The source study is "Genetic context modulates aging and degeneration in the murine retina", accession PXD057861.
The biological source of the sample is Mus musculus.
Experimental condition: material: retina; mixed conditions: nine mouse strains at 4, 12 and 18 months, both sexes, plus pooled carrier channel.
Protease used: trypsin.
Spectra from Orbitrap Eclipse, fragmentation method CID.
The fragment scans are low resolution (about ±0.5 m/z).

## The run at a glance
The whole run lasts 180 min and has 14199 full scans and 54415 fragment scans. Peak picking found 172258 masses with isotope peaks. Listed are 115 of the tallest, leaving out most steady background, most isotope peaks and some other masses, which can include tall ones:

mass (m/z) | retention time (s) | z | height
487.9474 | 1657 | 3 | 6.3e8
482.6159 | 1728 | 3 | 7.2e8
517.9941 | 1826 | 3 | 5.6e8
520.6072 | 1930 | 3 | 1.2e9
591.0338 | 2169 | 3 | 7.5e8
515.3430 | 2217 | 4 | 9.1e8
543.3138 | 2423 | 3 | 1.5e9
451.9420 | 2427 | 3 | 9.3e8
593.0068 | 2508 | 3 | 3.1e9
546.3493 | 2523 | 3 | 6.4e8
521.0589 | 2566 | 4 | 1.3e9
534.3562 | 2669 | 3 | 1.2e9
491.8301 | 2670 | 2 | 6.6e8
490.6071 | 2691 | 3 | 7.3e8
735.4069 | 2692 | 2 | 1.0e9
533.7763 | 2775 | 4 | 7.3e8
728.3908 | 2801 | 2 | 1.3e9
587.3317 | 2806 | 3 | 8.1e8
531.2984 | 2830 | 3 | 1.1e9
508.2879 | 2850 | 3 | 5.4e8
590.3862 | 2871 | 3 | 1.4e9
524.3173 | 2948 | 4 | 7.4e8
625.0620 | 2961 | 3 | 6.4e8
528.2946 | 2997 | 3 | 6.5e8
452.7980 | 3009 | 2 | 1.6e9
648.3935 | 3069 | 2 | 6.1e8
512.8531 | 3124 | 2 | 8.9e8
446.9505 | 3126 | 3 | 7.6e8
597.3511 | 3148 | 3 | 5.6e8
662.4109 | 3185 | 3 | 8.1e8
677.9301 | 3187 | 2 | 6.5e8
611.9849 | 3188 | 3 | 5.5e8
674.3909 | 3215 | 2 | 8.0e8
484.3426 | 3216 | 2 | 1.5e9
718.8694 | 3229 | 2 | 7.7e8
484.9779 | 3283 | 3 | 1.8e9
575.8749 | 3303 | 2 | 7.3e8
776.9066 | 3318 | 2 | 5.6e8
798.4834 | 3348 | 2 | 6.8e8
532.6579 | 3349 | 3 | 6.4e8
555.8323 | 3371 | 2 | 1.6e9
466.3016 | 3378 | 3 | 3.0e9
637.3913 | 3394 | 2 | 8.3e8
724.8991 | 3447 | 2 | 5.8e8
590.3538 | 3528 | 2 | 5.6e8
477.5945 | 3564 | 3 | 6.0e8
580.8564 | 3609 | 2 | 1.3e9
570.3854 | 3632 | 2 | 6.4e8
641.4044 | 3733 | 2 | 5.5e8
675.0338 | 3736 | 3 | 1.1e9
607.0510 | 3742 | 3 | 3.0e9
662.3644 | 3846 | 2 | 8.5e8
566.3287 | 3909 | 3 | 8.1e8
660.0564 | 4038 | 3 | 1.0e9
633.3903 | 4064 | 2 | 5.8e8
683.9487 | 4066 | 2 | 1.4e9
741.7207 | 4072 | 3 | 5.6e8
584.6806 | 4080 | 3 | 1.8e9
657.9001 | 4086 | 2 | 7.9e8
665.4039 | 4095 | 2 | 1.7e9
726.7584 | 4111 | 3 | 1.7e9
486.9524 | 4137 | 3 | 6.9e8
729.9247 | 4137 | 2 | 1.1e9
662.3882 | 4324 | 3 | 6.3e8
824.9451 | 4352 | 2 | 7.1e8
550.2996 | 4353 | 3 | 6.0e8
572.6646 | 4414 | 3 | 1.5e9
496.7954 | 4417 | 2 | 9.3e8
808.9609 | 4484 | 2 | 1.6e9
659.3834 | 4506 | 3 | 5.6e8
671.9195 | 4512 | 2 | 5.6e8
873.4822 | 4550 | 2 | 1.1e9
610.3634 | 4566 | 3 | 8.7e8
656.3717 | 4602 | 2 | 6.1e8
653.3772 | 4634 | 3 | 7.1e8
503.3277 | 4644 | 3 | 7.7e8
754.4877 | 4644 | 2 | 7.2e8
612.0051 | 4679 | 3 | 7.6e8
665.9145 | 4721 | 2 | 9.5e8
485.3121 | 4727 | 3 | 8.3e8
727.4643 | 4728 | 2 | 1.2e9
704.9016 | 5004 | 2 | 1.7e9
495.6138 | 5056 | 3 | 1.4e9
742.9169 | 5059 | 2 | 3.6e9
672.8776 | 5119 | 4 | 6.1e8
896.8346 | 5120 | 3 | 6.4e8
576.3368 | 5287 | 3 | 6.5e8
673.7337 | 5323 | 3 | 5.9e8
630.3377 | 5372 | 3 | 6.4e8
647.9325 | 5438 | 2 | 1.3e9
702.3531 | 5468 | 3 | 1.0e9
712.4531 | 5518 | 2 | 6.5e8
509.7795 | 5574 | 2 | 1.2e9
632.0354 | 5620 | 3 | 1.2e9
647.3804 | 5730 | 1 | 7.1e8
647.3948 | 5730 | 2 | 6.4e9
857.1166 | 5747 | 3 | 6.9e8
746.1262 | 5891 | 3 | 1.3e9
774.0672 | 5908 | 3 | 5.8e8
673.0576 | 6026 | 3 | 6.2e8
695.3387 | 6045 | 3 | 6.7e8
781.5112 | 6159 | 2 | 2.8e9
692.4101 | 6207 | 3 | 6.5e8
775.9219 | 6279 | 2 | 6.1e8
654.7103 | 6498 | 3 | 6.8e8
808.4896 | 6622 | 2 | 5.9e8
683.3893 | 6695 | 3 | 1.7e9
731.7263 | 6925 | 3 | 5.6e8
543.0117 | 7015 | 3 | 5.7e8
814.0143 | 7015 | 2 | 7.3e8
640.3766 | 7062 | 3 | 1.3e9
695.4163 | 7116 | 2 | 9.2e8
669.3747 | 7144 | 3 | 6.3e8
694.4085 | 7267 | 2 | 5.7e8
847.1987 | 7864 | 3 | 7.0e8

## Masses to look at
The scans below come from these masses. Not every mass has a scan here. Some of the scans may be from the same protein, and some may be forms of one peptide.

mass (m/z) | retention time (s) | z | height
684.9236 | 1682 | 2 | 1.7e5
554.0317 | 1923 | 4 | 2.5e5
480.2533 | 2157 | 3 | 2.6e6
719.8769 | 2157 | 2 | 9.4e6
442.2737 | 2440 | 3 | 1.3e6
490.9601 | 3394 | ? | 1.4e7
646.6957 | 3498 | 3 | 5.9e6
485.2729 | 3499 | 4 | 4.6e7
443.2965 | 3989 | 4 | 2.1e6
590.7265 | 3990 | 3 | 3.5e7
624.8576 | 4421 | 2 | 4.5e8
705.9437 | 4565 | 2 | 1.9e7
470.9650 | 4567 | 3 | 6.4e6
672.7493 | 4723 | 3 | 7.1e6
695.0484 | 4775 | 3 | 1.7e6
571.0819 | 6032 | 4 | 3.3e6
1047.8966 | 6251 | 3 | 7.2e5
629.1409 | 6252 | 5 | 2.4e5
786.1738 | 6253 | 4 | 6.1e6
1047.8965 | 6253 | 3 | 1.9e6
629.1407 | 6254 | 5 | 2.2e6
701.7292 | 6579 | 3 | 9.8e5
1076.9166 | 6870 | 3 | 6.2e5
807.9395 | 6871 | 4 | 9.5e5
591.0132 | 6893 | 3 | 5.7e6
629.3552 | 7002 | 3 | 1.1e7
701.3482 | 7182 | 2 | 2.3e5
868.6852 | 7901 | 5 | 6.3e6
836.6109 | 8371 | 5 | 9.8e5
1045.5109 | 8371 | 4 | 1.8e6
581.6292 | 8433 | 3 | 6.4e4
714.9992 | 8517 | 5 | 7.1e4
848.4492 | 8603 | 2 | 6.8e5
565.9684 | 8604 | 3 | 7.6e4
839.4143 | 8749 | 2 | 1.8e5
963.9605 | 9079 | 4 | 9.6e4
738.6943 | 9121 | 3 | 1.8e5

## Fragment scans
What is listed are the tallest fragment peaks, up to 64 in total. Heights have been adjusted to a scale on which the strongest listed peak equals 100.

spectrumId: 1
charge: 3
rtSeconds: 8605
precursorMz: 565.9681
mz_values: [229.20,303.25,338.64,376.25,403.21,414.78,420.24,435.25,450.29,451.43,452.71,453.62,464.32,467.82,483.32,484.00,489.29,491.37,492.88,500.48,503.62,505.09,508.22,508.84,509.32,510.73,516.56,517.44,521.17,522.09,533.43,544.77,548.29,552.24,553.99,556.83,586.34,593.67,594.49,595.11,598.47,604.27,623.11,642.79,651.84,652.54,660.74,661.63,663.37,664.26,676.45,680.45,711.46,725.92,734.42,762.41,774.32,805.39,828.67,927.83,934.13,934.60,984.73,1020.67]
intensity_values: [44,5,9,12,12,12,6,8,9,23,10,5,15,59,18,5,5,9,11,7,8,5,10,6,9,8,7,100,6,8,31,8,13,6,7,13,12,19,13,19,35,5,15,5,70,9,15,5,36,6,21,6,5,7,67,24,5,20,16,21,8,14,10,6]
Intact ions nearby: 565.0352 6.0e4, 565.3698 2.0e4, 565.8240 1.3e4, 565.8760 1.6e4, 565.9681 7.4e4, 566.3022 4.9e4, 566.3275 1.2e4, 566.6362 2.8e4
Ion assignments: 229.20 is y2 +PL; 376.25 is y3 +F; 489.29 is y4 +I; 663.37 is y6 +SS; 762.41 is y7 +V; 1020.67 is y9 +EE; 491.37 is b1 +(tmtpro)-W; 548.29 is b2 +G; 676.45 is b3 +Q; 805.39 is b4 +E; 934.60 is b5 +E; 467.82 is b5²⁺; 517.44 is b6²⁺ +V; 604.27 is b8²⁺ +SS; 660.74 is b9²⁺ +I; 734.42 is b10²⁺ +F; 508.22 is b6-H2O²⁺; 651.84 is b9-H2O²⁺; 664.26 is y6 iso1
Top candidate: (tmtpro)-WGQEEVSSIFPL (very likely, 90%)

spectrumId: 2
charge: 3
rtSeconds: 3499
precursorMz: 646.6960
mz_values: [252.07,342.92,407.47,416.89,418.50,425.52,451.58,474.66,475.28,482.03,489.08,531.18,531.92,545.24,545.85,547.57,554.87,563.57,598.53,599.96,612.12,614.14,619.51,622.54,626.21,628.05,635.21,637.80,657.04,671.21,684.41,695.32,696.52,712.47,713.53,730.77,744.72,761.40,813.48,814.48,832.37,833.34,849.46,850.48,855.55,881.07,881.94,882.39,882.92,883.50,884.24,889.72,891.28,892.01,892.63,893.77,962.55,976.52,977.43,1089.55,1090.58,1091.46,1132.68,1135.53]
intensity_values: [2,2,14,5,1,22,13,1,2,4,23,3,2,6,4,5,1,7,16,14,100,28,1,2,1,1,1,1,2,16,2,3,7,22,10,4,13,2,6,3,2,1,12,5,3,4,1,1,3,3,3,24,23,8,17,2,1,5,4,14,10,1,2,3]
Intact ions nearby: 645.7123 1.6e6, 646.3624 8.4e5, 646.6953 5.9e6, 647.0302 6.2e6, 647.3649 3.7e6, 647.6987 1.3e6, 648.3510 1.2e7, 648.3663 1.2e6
Ion assignments: 451.58 is y1 +K(tmtpro); 598.53 is y2 +F; 712.47 is y3 +N; 849.46 is y4 +H; 425.52 is y4²⁺; 482.03 is y5²⁺ +I; 563.57 is y6²⁺ +Y; 696.52 is y8²⁺ +HE; 547.57 is b2 +(tmtpro)-LE; 684.41 is b3 +H; 342.92 is b3²⁺; 813.48 is b4 +E; 407.47 is b4²⁺; 976.52 is b5 +Y; 489.08 is b5²⁺; 1089.55 is b6 +I; 545.24 is b6²⁺; 614.14 is b7²⁺ +H; 671.21 is b8²⁺ +N; 744.72 is b9²⁺ +F; 713.53 is y3 iso1; 814.48 is b4 iso1; 850.48 is y4 iso1; 1090.58 is b6 iso1
Top candidate: (tmtpro)-LEHEYIHNFK(tmtpro) (near certain, 99%)

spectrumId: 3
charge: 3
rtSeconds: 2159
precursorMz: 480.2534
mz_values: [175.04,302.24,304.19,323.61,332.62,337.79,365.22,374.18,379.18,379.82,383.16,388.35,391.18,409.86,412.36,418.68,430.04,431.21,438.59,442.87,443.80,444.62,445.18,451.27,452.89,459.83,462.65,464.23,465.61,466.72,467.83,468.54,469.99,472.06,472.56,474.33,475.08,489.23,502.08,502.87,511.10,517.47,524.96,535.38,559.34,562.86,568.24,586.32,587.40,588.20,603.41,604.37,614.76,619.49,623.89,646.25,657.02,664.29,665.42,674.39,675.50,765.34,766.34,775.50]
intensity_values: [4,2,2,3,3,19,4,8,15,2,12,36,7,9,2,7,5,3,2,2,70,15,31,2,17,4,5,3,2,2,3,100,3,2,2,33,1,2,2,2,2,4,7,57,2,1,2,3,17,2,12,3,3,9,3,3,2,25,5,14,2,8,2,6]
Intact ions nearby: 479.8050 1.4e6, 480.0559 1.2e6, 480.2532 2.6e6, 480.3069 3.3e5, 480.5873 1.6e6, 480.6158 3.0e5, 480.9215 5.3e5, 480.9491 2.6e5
Ion assignments: 175.04 is y1 +R; 304.19 is y2 +E; 391.18 is y3 +S; 535.38 is y5 +GS; 664.29 is y6 +E; 332.62 is y6²⁺; 765.34 is y7 +T; 383.16 is y7²⁺; 418.68 is y8²⁺ +A; 603.41 is b3 +(tmtpro)-IAN; 674.39 is b4 +A; 337.79 is b4²⁺; 775.50 is b5 +T; 388.35 is b5²⁺; 452.89 is b6²⁺ +E; 524.96 is b8²⁺ +GS; 646.25 is y6-H2O; 409.86 is y8-H2O²⁺; 586.32 is b3-NH3; 379.18 is b5-H2O²⁺; 443.80 is b6-H2O²⁺; 474.33 is precursor-H2O³⁺; 604.37 is b3 iso1; 665.42 is y6 iso1; 675.50 is b4 iso1; 766.34 is y7 iso1
Top candidate: (tmtpro)-IANATEGSSER (near certain, 99%)

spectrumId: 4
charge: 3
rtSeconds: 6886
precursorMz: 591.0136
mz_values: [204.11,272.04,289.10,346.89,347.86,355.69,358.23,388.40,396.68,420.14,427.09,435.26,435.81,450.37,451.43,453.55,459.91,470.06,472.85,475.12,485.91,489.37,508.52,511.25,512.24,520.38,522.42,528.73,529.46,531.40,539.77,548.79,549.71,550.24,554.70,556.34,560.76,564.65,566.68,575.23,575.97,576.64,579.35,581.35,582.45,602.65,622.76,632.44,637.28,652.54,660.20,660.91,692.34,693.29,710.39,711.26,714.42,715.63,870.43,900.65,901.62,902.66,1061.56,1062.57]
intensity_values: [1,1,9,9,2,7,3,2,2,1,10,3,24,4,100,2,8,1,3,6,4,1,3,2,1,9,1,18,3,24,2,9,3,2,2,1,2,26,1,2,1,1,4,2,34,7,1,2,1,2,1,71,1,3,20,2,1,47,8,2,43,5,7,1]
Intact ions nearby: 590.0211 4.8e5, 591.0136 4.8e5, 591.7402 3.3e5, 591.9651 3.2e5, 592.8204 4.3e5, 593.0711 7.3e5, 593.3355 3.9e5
Ion assignments: 582.45 is y2 +MK(tmtpro); 710.39 is y3 +Q; 355.69 is y3²⁺; 870.43 is y4 +C(cam); 435.81 is y4²⁺; 528.73 is y5²⁺ +W; 602.65 is b3 +(tmtpro)-ALL; 715.63 is b4 +L; 358.23 is b4²⁺; 901.62 is b5 +W; 1061.56 is b6 +C(cam); 531.40 is b6²⁺; 660.91 is b8²⁺ +QM; 451.43 is y1 or b5²⁺; 711.26 is y3 iso1; 902.66 is b5 iso1; 1062.57 is b6 iso1
Top candidate: (tmtpro)-ALLLWC(cam)QMK(tmtpro) (near certain, 99%)

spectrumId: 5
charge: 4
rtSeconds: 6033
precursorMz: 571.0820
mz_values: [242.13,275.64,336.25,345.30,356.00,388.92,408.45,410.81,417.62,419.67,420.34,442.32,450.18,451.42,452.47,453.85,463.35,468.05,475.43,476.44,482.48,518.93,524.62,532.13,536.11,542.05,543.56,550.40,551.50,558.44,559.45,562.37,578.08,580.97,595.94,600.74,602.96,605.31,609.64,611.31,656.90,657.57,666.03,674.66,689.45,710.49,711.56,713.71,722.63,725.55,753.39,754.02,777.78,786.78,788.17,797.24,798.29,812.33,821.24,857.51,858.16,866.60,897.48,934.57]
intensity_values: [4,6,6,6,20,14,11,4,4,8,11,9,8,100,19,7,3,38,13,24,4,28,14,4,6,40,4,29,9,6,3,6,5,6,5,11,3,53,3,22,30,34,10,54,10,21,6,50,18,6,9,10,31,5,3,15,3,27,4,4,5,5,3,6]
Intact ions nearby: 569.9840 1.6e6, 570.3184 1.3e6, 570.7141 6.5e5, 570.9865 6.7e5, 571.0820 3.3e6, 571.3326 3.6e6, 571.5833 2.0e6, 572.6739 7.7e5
Ion assignments: 451.42 is y1 +K(tmtpro); 550.40 is y2 +V; 710.49 is y3 +C(cam); 356.00 is y3²⁺; 476.44 is y5²⁺ +IQ; 674.66 is y9²⁺; 753.39 is y11²⁺ +GT; 797.24 is y12²⁺ +S; 475.43 is b2 +(tmtpro)-AV; 689.45 is b4 +TI; 468.05 is b7²⁺ +SGT; 609.64 is b10²⁺ +PDA; 722.63 is b12²⁺ +II; 866.60 is b14²⁺ +QC(cam); 558.44 is b3-H2O; 656.90 is b11-H2O²⁺; 713.71 is b12-H2O²⁺; 777.78 is b13-H2O²⁺; 452.47 is y1 iso1; 551.50 is y2 iso1; 559.45 is b3-H2O iso1; 711.56 is y3 iso1
Top candidate: (tmtpro)-AVTISGTPDAIIQC(cam)VK(tmtpro) (near certain, 99%)

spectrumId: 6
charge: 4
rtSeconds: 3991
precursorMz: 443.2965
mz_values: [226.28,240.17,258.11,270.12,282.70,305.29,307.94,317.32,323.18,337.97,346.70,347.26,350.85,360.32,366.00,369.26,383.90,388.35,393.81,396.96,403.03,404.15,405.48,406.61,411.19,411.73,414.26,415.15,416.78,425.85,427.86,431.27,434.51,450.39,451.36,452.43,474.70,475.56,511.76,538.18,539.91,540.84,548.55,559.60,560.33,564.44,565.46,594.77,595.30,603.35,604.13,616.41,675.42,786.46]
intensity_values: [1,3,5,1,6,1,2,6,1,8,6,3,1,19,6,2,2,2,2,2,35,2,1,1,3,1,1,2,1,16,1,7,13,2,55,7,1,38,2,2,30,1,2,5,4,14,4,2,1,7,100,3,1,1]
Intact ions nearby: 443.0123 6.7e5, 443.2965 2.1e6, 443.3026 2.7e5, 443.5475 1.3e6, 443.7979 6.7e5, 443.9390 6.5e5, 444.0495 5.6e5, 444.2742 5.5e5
Ion assignments: 451.36 is y1 +K(tmtpro); 564.44 is y2 +L; 282.70 is y2²⁺; 346.70 is y3²⁺ +Q; 411.19 is y4²⁺ +E; 425.85 is b2²⁺ +(tmtpro)-K(tmtpro)L; 475.56 is b3²⁺ +V; 539.91 is b4²⁺ +E; 604.13 is b5²⁺ +Q; 452.43 is y1 iso1; 565.46 is y2 iso1
Top candidate: (tmtpro)-K(tmtpro)LVEQLK(tmtpro) (near certain, 98%)

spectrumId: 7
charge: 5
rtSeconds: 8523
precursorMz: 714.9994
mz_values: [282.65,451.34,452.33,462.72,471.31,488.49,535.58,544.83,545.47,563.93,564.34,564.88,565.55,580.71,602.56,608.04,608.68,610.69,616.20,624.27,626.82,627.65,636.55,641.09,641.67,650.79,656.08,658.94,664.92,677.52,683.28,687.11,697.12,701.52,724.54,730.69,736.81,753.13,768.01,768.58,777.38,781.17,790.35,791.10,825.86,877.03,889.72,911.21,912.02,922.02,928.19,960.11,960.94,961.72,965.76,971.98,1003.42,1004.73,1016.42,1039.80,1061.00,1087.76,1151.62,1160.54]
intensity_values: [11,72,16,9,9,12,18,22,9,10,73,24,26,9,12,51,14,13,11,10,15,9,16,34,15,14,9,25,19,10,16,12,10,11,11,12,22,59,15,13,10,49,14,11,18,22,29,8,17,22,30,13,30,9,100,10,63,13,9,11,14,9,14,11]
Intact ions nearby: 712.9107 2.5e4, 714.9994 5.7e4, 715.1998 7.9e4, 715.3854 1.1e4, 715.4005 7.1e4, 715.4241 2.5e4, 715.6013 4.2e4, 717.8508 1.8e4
Ion assignments: 451.34 is y1 +K(tmtpro); 564.34 is y2 +I; 677.52 is y3 +I; 825.86 is y12²⁺; 1061.00 is b14²⁺; 452.33 is y1 iso1
Top candidate: (tmtpro)-AFAFVTFADDK(tmtpro)VAQSLC(cam)GEDLIIK(tmtpro) (very likely, 90%)

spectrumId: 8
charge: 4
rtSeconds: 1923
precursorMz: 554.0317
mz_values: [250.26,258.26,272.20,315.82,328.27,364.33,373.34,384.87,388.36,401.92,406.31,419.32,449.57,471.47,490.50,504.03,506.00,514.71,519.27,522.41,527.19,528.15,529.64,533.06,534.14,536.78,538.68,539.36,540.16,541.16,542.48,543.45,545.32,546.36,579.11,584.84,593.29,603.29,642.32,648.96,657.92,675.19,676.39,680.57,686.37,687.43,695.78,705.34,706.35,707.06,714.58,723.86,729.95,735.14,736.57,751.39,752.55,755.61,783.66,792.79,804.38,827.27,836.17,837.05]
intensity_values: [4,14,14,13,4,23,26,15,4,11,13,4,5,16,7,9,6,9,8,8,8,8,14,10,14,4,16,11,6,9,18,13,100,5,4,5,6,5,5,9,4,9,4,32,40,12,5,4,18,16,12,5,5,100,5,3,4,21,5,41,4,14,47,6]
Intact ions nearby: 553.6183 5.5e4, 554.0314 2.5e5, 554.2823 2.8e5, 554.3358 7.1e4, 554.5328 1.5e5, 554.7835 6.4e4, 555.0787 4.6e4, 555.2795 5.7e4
Ion assignments: 272.20 is y2 +PR; 384.87 is y6²⁺; 529.64 is y8²⁺ +C(cam)E; 657.92 is y10²⁺ +EQ; 706.35 is y11²⁺ +P; 471.47 is y11³⁺; 735.14 is y12²⁺ +G; 792.79 is y13²⁺ +D; 836.17 is y14²⁺ +S; 406.31 is b1 +(tmtpro)-T; 315.82 is b3²⁺ +HS; 373.34 is b4²⁺ +D; 401.92 is b5²⁺ +G; 514.71 is b7²⁺ +PE; 680.57 is b15³⁺; 539.36 is y4-NH3; 714.58 is b10-H2O²⁺
Top candidate: (tmtpro)-THSDGPEQC(cam)ELVQRPR (near certain, 99%)

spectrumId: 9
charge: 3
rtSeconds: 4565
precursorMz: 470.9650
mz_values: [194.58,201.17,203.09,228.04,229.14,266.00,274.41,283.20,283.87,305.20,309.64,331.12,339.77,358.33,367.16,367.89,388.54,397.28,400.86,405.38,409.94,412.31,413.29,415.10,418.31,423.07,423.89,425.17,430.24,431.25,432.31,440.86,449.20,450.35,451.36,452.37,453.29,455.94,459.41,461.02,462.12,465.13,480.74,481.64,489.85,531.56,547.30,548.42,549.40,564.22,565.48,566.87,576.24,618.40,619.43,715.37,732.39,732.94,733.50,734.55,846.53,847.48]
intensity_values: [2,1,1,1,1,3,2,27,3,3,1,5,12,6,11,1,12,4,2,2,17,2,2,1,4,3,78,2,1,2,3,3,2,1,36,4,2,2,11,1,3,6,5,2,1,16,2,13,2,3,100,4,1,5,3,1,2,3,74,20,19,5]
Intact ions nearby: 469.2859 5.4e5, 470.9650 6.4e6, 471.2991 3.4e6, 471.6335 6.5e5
Ion assignments: 451.36 is y1 +K(tmtpro); 565.48 is y2 +N; 283.20 is y2²⁺; 339.77 is y3²⁺ +I; 397.28 is y4²⁺ +D; 440.86 is y5²⁺ +S; 418.31 is b1 +(tmtpro)-L; 531.56 is b2 +I; 618.40 is b3 +S; 733.50 is b4 +D; 367.16 is b4²⁺; 846.53 is b5 +I; 423.89 is b5²⁺; 548.42 is y2-NH3; 388.54 is y4-H2O²⁺; 358.33 is b4-H2O²⁺; 452.37 is y1 iso1; 549.40 is y2-NH3 iso1; 734.55 is b4 iso1; 847.48 is b5 iso1
Top candidate: (tmtpro)-LISDINK(tmtpro) (very likely, 95%) / (tmtpro)-LLSDINK(tmtpro) (long shot, 5%)
Leucine and isoleucine cannot be told apart here.

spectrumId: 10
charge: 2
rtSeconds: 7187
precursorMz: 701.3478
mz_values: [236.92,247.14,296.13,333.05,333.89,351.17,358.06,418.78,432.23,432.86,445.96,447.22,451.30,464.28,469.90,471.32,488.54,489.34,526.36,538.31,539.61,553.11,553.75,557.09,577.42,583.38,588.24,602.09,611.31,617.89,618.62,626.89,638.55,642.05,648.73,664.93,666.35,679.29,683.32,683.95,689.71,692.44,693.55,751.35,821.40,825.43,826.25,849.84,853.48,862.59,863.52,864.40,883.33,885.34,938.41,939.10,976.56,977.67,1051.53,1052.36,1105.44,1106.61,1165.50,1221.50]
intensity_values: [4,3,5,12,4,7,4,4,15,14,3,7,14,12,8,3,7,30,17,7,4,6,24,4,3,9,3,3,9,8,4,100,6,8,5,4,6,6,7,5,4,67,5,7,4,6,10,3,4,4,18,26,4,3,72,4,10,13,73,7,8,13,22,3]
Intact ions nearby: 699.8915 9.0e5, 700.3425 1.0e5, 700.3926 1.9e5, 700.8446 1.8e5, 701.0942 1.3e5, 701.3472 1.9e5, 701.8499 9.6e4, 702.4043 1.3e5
Ion assignments: 236.92 is y2 +SM; 351.17 is y3 +N; 464.28 is y4 +I; 577.42 is y5 +I; 821.40 is y7 +ED; 825.43 is b4; 938.41 is b5 +I; 1051.53 is b6 +I; 1165.50 is b7 +N; 333.05 is y3-H2O; 447.22 is y4-NH3; 1052.36 is b6 iso1
Top candidate: (tmtpro)-FEEDIINSM (near certain, 99%)

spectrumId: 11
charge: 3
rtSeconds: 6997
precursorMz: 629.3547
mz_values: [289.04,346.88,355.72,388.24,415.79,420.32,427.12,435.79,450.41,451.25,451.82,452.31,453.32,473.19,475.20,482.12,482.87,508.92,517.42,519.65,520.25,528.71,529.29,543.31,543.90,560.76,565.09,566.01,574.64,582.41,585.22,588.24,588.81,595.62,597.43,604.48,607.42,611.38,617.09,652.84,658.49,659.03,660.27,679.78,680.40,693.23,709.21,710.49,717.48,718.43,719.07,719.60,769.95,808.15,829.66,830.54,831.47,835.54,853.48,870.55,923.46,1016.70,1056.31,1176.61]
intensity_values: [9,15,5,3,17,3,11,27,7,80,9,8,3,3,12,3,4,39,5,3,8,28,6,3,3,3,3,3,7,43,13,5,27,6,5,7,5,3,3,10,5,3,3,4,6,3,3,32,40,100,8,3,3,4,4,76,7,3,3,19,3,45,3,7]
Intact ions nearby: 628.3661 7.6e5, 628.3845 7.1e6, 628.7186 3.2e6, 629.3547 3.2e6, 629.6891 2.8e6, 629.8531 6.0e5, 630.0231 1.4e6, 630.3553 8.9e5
Compared with scan 4, this peptide measures about 115.02 Da heavier. Recurring here: scan 4's y2, y3, y3²⁺, y4, y4²⁺ and y5²⁺. Moved by the same mass, divided by the ion's charge: that scan's b3 to 717.48 (b4 here), b4 to 830.54 (b5 here), b4²⁺ to 415.79 (b5²⁺ here), b5 to 1016.70 (b6 here), b6 to 1176.61 (b7 here).
Ion assignments: 451.25 is y1 +K(tmtpro); 582.41 is y2 +M; 710.49 is y3 +Q; 355.72 is y3²⁺; 870.55 is y4 +C(cam); 435.79 is y4²⁺; 528.71 is y5²⁺ +W; 585.22 is y6²⁺ +L; 420.32 is b1 +(tmtpro)-D; 604.48 is b3 +AL; 717.48 is b4 +L; 830.54 is b5 +L; 415.79 is b5²⁺; 1016.70 is b6 +W; 508.92 is b6²⁺; 1176.61 is b7 +C(cam); 588.81 is b7²⁺; 652.84 is b8²⁺ +Q; 718.43 is b9²⁺ +M; 853.48 is y4-NH3; 831.47 is b5 iso1
Top candidate: (tmtpro)-DALLLWC(cam)QMK(tmtpro) (near certain, 99%)

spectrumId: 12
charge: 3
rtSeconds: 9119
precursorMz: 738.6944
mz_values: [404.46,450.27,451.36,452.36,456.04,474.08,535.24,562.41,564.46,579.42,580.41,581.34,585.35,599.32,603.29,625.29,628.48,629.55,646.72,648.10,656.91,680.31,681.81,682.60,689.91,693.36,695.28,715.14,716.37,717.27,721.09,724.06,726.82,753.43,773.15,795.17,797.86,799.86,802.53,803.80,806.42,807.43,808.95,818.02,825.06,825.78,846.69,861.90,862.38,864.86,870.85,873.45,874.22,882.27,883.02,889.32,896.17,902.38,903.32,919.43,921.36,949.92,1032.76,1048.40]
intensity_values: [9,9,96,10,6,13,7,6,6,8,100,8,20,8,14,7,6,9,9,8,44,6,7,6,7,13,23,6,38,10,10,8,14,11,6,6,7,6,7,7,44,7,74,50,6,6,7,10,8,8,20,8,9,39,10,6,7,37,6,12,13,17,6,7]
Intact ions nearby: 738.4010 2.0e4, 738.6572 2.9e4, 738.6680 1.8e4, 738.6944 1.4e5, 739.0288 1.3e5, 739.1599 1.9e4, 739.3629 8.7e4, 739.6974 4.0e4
Ion assignments: 451.36 is y1 +K(tmtpro); 580.41 is y2 +E; 693.36 is y3 +L; 404.46 is y4²⁺ +N; 599.32 is y7²⁺ +QFD; 656.91 is y8²⁺ +D; 806.42 is y10²⁺ +LW; 870.85 is y11²⁺ +E; 921.36 is y12²⁺ +T; 949.92 is y13²⁺ +G; 603.29 is b5; 716.37 is b6 +L; 902.38 is b7 +W; 646.72 is b10²⁺ +DQF; 818.02 is b13²⁺ +DNL; 882.27 is b14²⁺ +E; 562.41 is y2-H2O; 585.35 is b5-H2O; 695.28 is b11-H2O²⁺; 808.95 is b13-H2O²⁺; 873.45 is b14-H2O²⁺; 452.36 is y1 iso1; 581.34 is y2 iso1; 717.27 is b6 iso1; 903.32 is b7 iso1
Top candidate: (ac)-SWGTELWDQFDNLEK(tmtpro) (near certain, 99%)

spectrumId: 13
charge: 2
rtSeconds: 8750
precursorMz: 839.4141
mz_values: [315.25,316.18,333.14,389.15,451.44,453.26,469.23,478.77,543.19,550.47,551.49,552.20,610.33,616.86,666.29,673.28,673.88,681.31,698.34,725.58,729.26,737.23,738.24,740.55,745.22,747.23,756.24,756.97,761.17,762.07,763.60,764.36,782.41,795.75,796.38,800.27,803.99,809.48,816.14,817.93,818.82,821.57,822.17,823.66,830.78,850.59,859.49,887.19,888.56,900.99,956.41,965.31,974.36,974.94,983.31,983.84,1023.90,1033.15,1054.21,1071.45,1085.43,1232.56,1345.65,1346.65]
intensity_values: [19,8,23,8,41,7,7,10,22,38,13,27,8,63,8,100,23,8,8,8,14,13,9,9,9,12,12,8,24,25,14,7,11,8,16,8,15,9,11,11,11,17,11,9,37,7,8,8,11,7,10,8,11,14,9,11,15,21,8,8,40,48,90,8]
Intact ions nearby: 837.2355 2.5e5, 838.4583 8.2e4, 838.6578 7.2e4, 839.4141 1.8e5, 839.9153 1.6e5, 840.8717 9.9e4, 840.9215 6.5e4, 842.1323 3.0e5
Ion assignments: 333.14 is y2 +QW; 983.31 is y7; 809.48 is b4; 956.41 is b5 +F; 1085.43 is b6 +E; 1232.56 is b7 +F; 1345.65 is b8 +I; 315.25 is y2-H2O; 552.20 is a2; 830.78 is precursor-H2O²⁺; 1346.65 is b8 iso1
Top candidate: (tmtpro)-FQDNFEFIQW (near certain, 99%)

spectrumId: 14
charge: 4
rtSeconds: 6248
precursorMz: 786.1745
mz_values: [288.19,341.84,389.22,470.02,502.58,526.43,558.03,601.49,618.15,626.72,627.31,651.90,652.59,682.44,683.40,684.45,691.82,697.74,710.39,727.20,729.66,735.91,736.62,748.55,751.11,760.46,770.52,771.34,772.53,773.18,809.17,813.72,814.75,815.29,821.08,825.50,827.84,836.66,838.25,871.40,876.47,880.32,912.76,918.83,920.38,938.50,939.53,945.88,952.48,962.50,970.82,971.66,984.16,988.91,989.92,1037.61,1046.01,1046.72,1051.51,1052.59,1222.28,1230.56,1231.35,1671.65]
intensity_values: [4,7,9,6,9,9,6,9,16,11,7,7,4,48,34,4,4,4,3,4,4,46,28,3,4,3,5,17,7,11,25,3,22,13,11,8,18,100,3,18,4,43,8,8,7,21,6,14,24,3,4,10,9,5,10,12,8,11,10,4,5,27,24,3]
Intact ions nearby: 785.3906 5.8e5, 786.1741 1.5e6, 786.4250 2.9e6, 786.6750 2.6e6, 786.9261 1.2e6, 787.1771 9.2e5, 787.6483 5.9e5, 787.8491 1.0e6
Compared with scan 10, this peptide measures about 1739.99 Da heavier. The peaks in common include that scan's b4, b5 and b6.
Ion assignments: 288.19 is y2 +LR; 389.22 is y3 +T; 682.44 is y6 +PPV; 341.84 is y6²⁺; 601.49 is y8²⁺ +SK(tmtpro); 651.90 is y9²⁺ +T; 880.32 is y14²⁺; 945.88 is y15²⁺ +M; 988.91 is y16²⁺ +S; 1046.01 is y17²⁺ +N; 773.18 is y19³⁺ +II; 710.39 is b3 +(tmtpro)-FEE; 825.50 is b4 +D; 938.50 is b5 +I; 1051.51 is b6 +I; 526.43 is b6²⁺; 1671.65 is b12; 1230.56 is b17²⁺; 770.52 is y12-H2O²⁺; 836.66 is y13²⁺ or b12²⁺; 939.53 is b5 iso1; 1052.59 is b6 iso1
Top candidate: (tmtpro)-FEEDIINSMSNSPATSK(tmtpro)PPVTLR (near certain, 99%)

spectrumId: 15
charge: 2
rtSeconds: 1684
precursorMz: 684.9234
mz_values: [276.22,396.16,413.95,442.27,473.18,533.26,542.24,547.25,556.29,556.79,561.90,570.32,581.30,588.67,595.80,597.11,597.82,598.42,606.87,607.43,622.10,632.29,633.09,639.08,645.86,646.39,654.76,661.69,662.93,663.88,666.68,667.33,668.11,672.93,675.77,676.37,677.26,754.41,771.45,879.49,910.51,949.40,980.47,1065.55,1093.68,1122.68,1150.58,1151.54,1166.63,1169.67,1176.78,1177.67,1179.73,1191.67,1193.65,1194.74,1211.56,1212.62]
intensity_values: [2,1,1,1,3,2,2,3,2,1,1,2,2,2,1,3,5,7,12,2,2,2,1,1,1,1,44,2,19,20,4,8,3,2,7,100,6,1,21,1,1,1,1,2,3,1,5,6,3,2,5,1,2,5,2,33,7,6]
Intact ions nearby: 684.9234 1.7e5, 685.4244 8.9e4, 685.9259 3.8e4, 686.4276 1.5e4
Ion assignments: 771.45 is y7; 598.42 is b2 +(tmtpro)-HR; 1093.68 is b7; 1194.74 is b8 +T; 473.18 is y4-NH3; 581.30 is b2-NH3; 1176.78 is b8-H2O; 570.32 is a2; 667.33 is a3
Top candidate: (tmtpro)-HRPLATITR (near certain, 98%)

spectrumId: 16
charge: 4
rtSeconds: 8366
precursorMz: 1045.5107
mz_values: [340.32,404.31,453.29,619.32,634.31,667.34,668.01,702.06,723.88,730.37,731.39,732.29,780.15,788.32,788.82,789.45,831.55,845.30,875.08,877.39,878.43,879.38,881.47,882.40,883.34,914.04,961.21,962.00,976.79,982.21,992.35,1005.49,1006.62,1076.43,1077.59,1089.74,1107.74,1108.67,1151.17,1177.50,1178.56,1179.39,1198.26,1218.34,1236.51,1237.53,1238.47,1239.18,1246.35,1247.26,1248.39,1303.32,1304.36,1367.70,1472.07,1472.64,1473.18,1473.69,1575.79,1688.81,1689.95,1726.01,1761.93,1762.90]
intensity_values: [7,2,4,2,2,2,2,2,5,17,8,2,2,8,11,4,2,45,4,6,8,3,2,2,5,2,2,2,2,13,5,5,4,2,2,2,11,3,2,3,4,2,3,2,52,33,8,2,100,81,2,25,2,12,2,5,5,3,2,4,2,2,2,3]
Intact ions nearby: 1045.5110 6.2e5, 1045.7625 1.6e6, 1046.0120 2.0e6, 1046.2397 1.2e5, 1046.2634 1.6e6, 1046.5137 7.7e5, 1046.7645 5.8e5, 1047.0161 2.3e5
Ion assignments: 730.37 is y7; 877.39 is y8 +F; 1005.49 is y9 +Q; 1076.43 is y10 +A; 1177.50 is y11 +T; 1246.35 is y24²⁺; 404.31 is b1 +(tmtpro)-V; 634.31 is b3 +TE; 878.43 is b5 +DE; 992.35 is b6 +N; 1236.51 is b8 +DE; 667.34 is b9²⁺ +P; 788.82 is b11²⁺ +IE; 1688.81 is b12 +I; 1107.74 is b17-H2O²⁺ or b7; 879.38 is b5 iso1; 1237.53 is b8 iso1; 1689.95 is b12 iso1
Top candidate: (tmtpro)-VTEDENDEPIEIPSEDDGTVLLSTVTAQFPGAC(cam)GLR (very likely, 90%)

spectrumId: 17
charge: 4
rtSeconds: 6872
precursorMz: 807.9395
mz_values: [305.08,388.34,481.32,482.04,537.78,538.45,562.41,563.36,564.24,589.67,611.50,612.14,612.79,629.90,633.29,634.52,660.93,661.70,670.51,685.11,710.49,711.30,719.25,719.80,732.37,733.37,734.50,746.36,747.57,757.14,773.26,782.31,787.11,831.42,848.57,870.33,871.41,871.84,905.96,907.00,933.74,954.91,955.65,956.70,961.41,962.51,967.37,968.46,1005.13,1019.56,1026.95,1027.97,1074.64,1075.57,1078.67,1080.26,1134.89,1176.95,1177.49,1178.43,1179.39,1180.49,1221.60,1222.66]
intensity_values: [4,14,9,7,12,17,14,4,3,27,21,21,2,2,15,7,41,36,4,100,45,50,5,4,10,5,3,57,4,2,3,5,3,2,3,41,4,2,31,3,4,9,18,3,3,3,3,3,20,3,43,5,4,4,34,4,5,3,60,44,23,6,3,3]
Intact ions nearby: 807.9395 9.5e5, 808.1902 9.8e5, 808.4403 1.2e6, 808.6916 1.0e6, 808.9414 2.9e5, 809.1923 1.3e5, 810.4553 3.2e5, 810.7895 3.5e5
Ion assignments: 967.37 is y8; 1177.49 is y10 +PL; 589.67 is y10²⁺; 870.33 is y12²⁺ +EK(tmtpro); 954.91 is y14²⁺ +VA; 1134.89 is y17²⁺ +LFV; 633.29 is b3 +(tmtpro)-LTN; 848.57 is b5 +TN; 481.32 is b6²⁺ +L; 1074.64 is b7 +L; 1221.60 is b8 +F; 611.50 is b8²⁺; 660.93 is b9²⁺ +V; 710.49 is b10²⁺ +V; 746.36 is b11²⁺ +A; 1026.95 is b13²⁺ +EK(tmtpro); 831.42 is b5-NH3; 1178.43 is y10 iso1; 1222.66 is b8 iso1
Top candidate: (tmtpro)-LTNTNLLFVVAEK(tmtpro)PLC(cam)SQC(cam)EAGR (near certain, 99%)

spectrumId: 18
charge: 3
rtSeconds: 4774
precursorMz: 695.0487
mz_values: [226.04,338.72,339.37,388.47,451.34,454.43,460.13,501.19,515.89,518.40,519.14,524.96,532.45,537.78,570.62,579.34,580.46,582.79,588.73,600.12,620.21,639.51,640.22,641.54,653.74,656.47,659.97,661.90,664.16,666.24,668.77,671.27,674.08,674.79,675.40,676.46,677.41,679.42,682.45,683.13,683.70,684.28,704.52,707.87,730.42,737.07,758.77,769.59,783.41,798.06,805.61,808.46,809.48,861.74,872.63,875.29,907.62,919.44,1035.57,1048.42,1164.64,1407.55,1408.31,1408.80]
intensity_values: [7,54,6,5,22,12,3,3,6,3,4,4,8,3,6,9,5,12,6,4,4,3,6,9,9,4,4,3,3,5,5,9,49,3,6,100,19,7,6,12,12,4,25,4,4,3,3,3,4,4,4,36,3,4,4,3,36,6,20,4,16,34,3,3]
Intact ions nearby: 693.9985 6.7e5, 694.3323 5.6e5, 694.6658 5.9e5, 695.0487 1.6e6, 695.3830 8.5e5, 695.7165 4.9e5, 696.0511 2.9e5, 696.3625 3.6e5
Ion assignments: 451.34 is y1 +K(tmtpro); 579.34 is y2 +Q; 676.46 is y3 +P; 338.72 is y3²⁺; 805.61 is y4 +E; 919.44 is y5 +N; 524.96 is y6²⁺ +E; 588.73 is y7²⁺ +Q; 532.45 is b2 +(tmtpro)-NL; 679.42 is b3 +F; 808.46 is b4 +E; 907.62 is b5 +V; 454.43 is b5²⁺; 1035.57 is b6 +Q; 518.40 is b6²⁺; 1164.64 is b7 +E; 582.79 is b7²⁺; 1407.55 is b9 +NE; 704.52 is b9²⁺; 677.41 is y3 iso1; 809.48 is b4 iso1
Top candidate: (tmtpro)-NLFEVQENEPQK(tmtpro) (near certain, 99%)

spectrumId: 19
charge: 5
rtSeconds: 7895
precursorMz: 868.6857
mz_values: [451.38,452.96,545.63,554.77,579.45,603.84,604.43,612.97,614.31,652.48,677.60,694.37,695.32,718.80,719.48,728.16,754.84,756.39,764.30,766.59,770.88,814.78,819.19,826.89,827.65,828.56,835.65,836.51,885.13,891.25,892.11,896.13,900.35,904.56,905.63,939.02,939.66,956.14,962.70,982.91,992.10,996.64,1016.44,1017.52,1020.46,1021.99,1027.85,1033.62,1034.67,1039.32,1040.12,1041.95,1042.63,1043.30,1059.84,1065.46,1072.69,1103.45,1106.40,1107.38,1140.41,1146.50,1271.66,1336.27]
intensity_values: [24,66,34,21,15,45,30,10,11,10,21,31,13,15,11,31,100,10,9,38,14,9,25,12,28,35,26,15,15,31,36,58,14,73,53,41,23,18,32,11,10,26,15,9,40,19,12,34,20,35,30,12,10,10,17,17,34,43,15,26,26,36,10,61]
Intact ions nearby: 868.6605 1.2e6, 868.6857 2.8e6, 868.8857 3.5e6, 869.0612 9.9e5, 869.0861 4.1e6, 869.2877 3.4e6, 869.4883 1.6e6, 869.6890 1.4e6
Ion assignments: 451.38 is y1 +K(tmtpro); 579.45 is y2 +Q; 694.37 is y3 +D; 904.56 is y5 +PI; 452.96 is y5²⁺; 1033.62 is y6 +E; 1146.50 is y7 +L; 835.65 is y12²⁺; 896.13 is y18³⁺; 939.02 is y19³⁺ +E; 962.70 is y20³⁺ +A; 1039.32 is y22³⁺ +ET; 1072.69 is y23³⁺ +V; 652.48 is b3 +(tmtpro)-YIA; 1271.66 is b18²⁺; 996.64 is a7 or y21³⁺; 695.32 is y3 iso1; 905.63 is y5 iso1; 1034.67 is y6 iso1
Top candidate: (tmtpro)-YIAIASTTVETAEPEK(tmtpro)EVEPALELLEPIDQK(tmtpro) (near certain, 99%)

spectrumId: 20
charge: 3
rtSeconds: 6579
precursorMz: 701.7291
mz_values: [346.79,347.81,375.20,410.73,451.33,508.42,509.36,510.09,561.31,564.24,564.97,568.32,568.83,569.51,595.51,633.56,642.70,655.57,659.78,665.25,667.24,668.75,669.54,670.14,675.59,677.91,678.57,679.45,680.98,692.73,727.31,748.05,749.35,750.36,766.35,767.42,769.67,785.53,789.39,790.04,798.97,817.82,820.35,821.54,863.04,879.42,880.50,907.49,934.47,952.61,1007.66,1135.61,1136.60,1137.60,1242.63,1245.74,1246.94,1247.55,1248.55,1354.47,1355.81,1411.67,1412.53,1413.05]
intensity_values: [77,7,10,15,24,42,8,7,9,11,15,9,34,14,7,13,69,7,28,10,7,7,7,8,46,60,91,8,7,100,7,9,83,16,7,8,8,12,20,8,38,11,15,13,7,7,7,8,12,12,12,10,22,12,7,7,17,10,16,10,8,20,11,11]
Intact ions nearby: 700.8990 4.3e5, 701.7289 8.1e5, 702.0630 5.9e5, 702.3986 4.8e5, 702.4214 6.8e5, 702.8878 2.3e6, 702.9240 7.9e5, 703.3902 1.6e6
Ion assignments: 451.33 is y1 +K(tmtpro); 508.42 is y2 +G; 595.51 is y3 +S; 346.79 is y4²⁺ +P; 749.35 is y5 +G; 375.20 is y5²⁺; 820.35 is y6 +A; 410.73 is y6²⁺; 766.35 is b4; 879.42 is b5 +L; 1007.66 is b6 +Q; 1136.60 is b7 +E; 568.83 is b7²⁺; 642.70 is b8²⁺ +F; 677.91 is b9²⁺ +A; 1411.67 is b10 +G; 633.56 is b8-H2O²⁺; 789.39 is b12-H2O²⁺; 817.82 is b13-H2O²⁺; 509.36 is y2 iso1; 750.36 is y5 iso1; 1137.60 is b7 iso1; 1412.53 is b10 iso1
Top candidate: (tmtpro)-LFSNLQEFAGPSGK(tmtpro) (near certain, 99%)

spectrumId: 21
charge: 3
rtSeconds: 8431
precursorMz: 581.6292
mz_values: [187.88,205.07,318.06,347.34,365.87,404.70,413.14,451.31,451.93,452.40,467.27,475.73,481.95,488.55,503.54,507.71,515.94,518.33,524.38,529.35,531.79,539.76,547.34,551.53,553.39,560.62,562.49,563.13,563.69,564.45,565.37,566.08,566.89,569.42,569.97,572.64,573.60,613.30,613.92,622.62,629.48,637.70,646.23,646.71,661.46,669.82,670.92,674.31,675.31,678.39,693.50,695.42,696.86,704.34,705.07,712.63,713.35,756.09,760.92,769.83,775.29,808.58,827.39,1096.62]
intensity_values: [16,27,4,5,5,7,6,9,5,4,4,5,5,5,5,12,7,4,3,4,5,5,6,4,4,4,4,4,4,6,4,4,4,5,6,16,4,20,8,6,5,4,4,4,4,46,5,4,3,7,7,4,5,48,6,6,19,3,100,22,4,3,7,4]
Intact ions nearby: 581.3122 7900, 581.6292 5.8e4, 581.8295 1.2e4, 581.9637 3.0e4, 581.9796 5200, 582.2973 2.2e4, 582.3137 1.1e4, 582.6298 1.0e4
Ion assignments: 205.07 is y1 +W; 318.06 is y2 +L; 518.33 is y4 +LS; 775.29 is y6 +QE; 693.50 is b3 +(tmtpro)-FLQ; 808.58 is b4 +D; 1096.62 is b6 +C(cam)Q; 613.30 is b7²⁺ +E; 669.82 is b8²⁺ +L; 713.35 is b9²⁺ +S; 769.83 is b10²⁺ +L; 547.34 is b2-H2O; 704.34 is b9-H2O²⁺; 760.92 is b10-H2O²⁺
Top candidate: (tmtpro)-FLQDC(cam)QELSLW (very likely, 90%)

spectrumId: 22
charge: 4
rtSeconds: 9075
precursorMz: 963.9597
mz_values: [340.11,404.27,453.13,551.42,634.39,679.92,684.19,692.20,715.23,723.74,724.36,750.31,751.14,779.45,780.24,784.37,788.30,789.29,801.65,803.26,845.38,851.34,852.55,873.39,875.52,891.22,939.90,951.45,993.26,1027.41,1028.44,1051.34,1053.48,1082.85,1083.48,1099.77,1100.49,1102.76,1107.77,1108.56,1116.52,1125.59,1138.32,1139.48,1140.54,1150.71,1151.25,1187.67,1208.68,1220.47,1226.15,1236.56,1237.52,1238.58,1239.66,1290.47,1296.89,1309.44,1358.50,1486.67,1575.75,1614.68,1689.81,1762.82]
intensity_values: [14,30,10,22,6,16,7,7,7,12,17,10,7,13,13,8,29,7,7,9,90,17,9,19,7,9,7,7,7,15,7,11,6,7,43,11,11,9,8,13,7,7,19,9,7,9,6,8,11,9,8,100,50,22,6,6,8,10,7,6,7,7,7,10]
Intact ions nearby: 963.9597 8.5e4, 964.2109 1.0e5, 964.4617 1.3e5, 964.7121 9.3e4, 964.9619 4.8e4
Relative to scan 16, this peptide measures about 326.20 Da lighter. The peaks in common include scan 16's b3 and b8. Shifted by that mass: that scan's y8 to 551.42 (y5 here), y10 to 750.31 (y7 here), y11 to 851.34 (y8 here).
Ion assignments: 551.42 is y5; 750.31 is y7 +AQ; 851.34 is y8 +T; 1051.34 is y10 +TV; 1138.32 is y11 +S; 634.39 is b3 +(tmtpro)-VTE; 1236.56 is b8; 1575.75 is b11 +PIE; 845.38 is b12²⁺ +I; 1116.52 is b17²⁺; 404.27 is b1 or y4; 1139.48 is y11 iso1; 1237.52 is b8 iso1
Top candidate: (tmtpro)-VTEDENDEPIEIPSEDDGTVLLSTVTAQFPGAC(cam) (very likely, 90%)

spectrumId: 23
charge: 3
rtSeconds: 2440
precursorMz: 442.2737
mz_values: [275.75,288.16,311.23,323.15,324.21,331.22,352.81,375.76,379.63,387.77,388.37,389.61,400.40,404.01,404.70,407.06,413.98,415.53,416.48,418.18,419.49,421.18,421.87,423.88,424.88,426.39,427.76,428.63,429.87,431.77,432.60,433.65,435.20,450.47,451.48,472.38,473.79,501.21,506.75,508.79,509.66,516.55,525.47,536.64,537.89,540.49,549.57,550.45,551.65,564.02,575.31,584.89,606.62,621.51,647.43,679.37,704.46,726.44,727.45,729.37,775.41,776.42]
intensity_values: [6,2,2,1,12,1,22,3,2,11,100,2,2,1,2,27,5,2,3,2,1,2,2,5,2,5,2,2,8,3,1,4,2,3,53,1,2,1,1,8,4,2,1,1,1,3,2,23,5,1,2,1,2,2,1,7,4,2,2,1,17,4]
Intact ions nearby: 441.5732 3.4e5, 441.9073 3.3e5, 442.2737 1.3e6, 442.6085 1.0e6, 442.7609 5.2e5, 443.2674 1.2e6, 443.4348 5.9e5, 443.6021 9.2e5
Ion assignments: 451.48 is y1 +K(tmtpro); 550.45 is y2 +V; 275.75 is y2²⁺; 324.21 is y3²⁺ +P; 704.46 is y4 +G; 352.81 is y4²⁺; 775.41 is b5; 388.37 is b5²⁺; 551.65 is y2 iso1; 776.42 is b5 iso1
Top candidate: (tmtpro)-TSQGPVK(tmtpro) (very likely, 90%)

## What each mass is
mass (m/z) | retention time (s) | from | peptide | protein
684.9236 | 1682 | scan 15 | (tmtpro)-HRPLATITR | Grifin
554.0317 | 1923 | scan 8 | (tmtpro)-THSDGPEQC(cam)ELVQRPR | Cacna2d2
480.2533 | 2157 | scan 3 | (tmtpro)-IANATEGSSER | Pcbp3
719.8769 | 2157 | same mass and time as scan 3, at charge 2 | (tmtpro)-IANATEGSSER | Pcbp3
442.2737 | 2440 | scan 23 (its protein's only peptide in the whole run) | (tmtpro)-TSQGPVK(tmtpro) | Kctd2 (rests on one peptide)
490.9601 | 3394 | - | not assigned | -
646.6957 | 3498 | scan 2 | (tmtpro)-LEHEYIHNFK(tmtpro) | Mapre3 (or a close relative)
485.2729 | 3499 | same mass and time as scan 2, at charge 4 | (tmtpro)-LEHEYIHNFK(tmtpro) | Mapre3 (or a close relative)
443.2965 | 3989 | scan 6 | (tmtpro)-K(tmtpro)LVEQLK(tmtpro) | Luc7l3 (or a close relative)
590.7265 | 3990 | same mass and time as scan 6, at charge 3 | (tmtpro)-K(tmtpro)LVEQLK(tmtpro) | Luc7l3 (or a close relative)
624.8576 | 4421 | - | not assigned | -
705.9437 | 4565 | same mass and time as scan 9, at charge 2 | (tmtpro)-LISDINK(tmtpro) | Sptbn1 (or a close relative)
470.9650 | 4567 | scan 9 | (tmtpro)-LISDINK(tmtpro) | Sptbn1 (or a close relative)
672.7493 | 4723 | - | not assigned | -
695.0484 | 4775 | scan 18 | (tmtpro)-NLFEVQENEPQK(tmtpro) | Cacna2d2
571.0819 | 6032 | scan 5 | (tmtpro)-AVTISGTPDAIIQC(cam)VK(tmtpro) | Pcbp3
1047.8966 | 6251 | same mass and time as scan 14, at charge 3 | (tmtpro)-FEEDIINSMSNSPATSK(tmtpro)PPVTLR | Pcbp3
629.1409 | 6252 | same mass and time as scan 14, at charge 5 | (tmtpro)-FEEDIINSMSNSPATSK(tmtpro)PPVTLR | Pcbp3
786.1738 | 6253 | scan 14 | (tmtpro)-FEEDIINSMSNSPATSK(tmtpro)PPVTLR | Pcbp3
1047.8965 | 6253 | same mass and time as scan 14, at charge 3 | (tmtpro)-FEEDIINSMSNSPATSK(tmtpro)PPVTLR | Pcbp3
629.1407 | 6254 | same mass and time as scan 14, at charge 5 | (tmtpro)-FEEDIINSMSNSPATSK(tmtpro)PPVTLR | Pcbp3
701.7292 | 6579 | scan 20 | (tmtpro)-LFSNLQEFAGPSGK(tmtpro) | Methig1
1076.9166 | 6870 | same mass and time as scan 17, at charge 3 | (tmtpro)-LTNTNLLFVVAEK(tmtpro)PLC(cam)SQC(cam)EAGR | Cacna2d2
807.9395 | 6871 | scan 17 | (tmtpro)-LTNTNLLFVVAEK(tmtpro)PLC(cam)SQC(cam)EAGR | Cacna2d2
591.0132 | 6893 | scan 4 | (tmtpro)-ALLLWC(cam)QMK(tmtpro) | Sptbn1 (or a close relative)
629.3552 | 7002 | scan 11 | (tmtpro)-DALLLWC(cam)QMK(tmtpro) | Sptbn1 (or a close relative)
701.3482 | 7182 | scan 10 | (tmtpro)-FEEDIINSM | Pcbp3
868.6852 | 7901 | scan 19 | (tmtpro)-YIAIASTTVETAEPEK(tmtpro)EVEPALELLEPIDQK(tmtpro) | Gdi1
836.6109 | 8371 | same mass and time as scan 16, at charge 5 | (tmtpro)-VTEDENDEPIEIPSEDDGTVLLSTVTAQFPGAC(cam)GLR | Tardbp
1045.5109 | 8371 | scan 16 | (tmtpro)-VTEDENDEPIEIPSEDDGTVLLSTVTAQFPGAC(cam)GLR | Tardbp
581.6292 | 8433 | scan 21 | (tmtpro)-FLQDC(cam)QELSLW | Sptbn1
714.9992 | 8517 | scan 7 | (tmtpro)-AFAFVTFADDK(tmtpro)VAQSLC(cam)GEDLIIK(tmtpro) | Tardbp
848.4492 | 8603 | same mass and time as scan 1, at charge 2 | (tmtpro)-WGQEEVSSIFPL | Grifin
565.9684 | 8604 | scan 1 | (tmtpro)-WGQEEVSSIFPL | Grifin
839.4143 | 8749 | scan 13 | (tmtpro)-FQDNFEFIQW | Mapre3
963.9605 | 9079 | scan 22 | (tmtpro)-VTEDENDEPIEIPSEDDGTVLLSTVTAQFPGAC(cam) | Tardbp
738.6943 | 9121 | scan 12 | (ac)-SWGTELWDQFDNLEK(tmtpro) | Fnbp1

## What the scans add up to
- Scans 1 and 15: 2 peptides of Grifin (Grifin, Q9D1U0). These scans cover residues 66-77 and 110-118 of its 144 residues.
- Scans 2 and 13: 2 peptides of Microtubule-associated protein RP/EB family member 3 (Mapre3, Q6PER3). These scans cover residues 67-76 and 101-110 of its 281 residues. 1 of the peptides could also come from a close relative.
- Scans 3, 5, 10 and 14: 4 peptides of Poly(rC)-binding protein 3 (Pcbp3, P57722). These scans cover residues 111-133, 177-192 and 329-339 of its 371 residues.
- Scans 4, 9, 11 and 21: 4 peptides of Spectrin beta chain, non-erythrocytic 1 (Sptbn1, Q62261). These scans cover residues 177-186, 388-394 and 1280-1290 of its 2363 residues. 3 of the peptides could also come from a close relative.
- Scans 7, 16 and 22: 3 peptides of TAR DNA-binding protein 43 (Tardbp, Q921F2). These scans cover residues 7-42 and 228-251 of its 414 residues.
- Scans 8, 17 and 18: 3 peptides of Voltage-dependent calcium channel subunit alpha-2/delta-2 (Cacna2d2, Q6PHS9). These scans cover residues 106-117, 1050-1072 and 1078-1093 of its 1154 residues.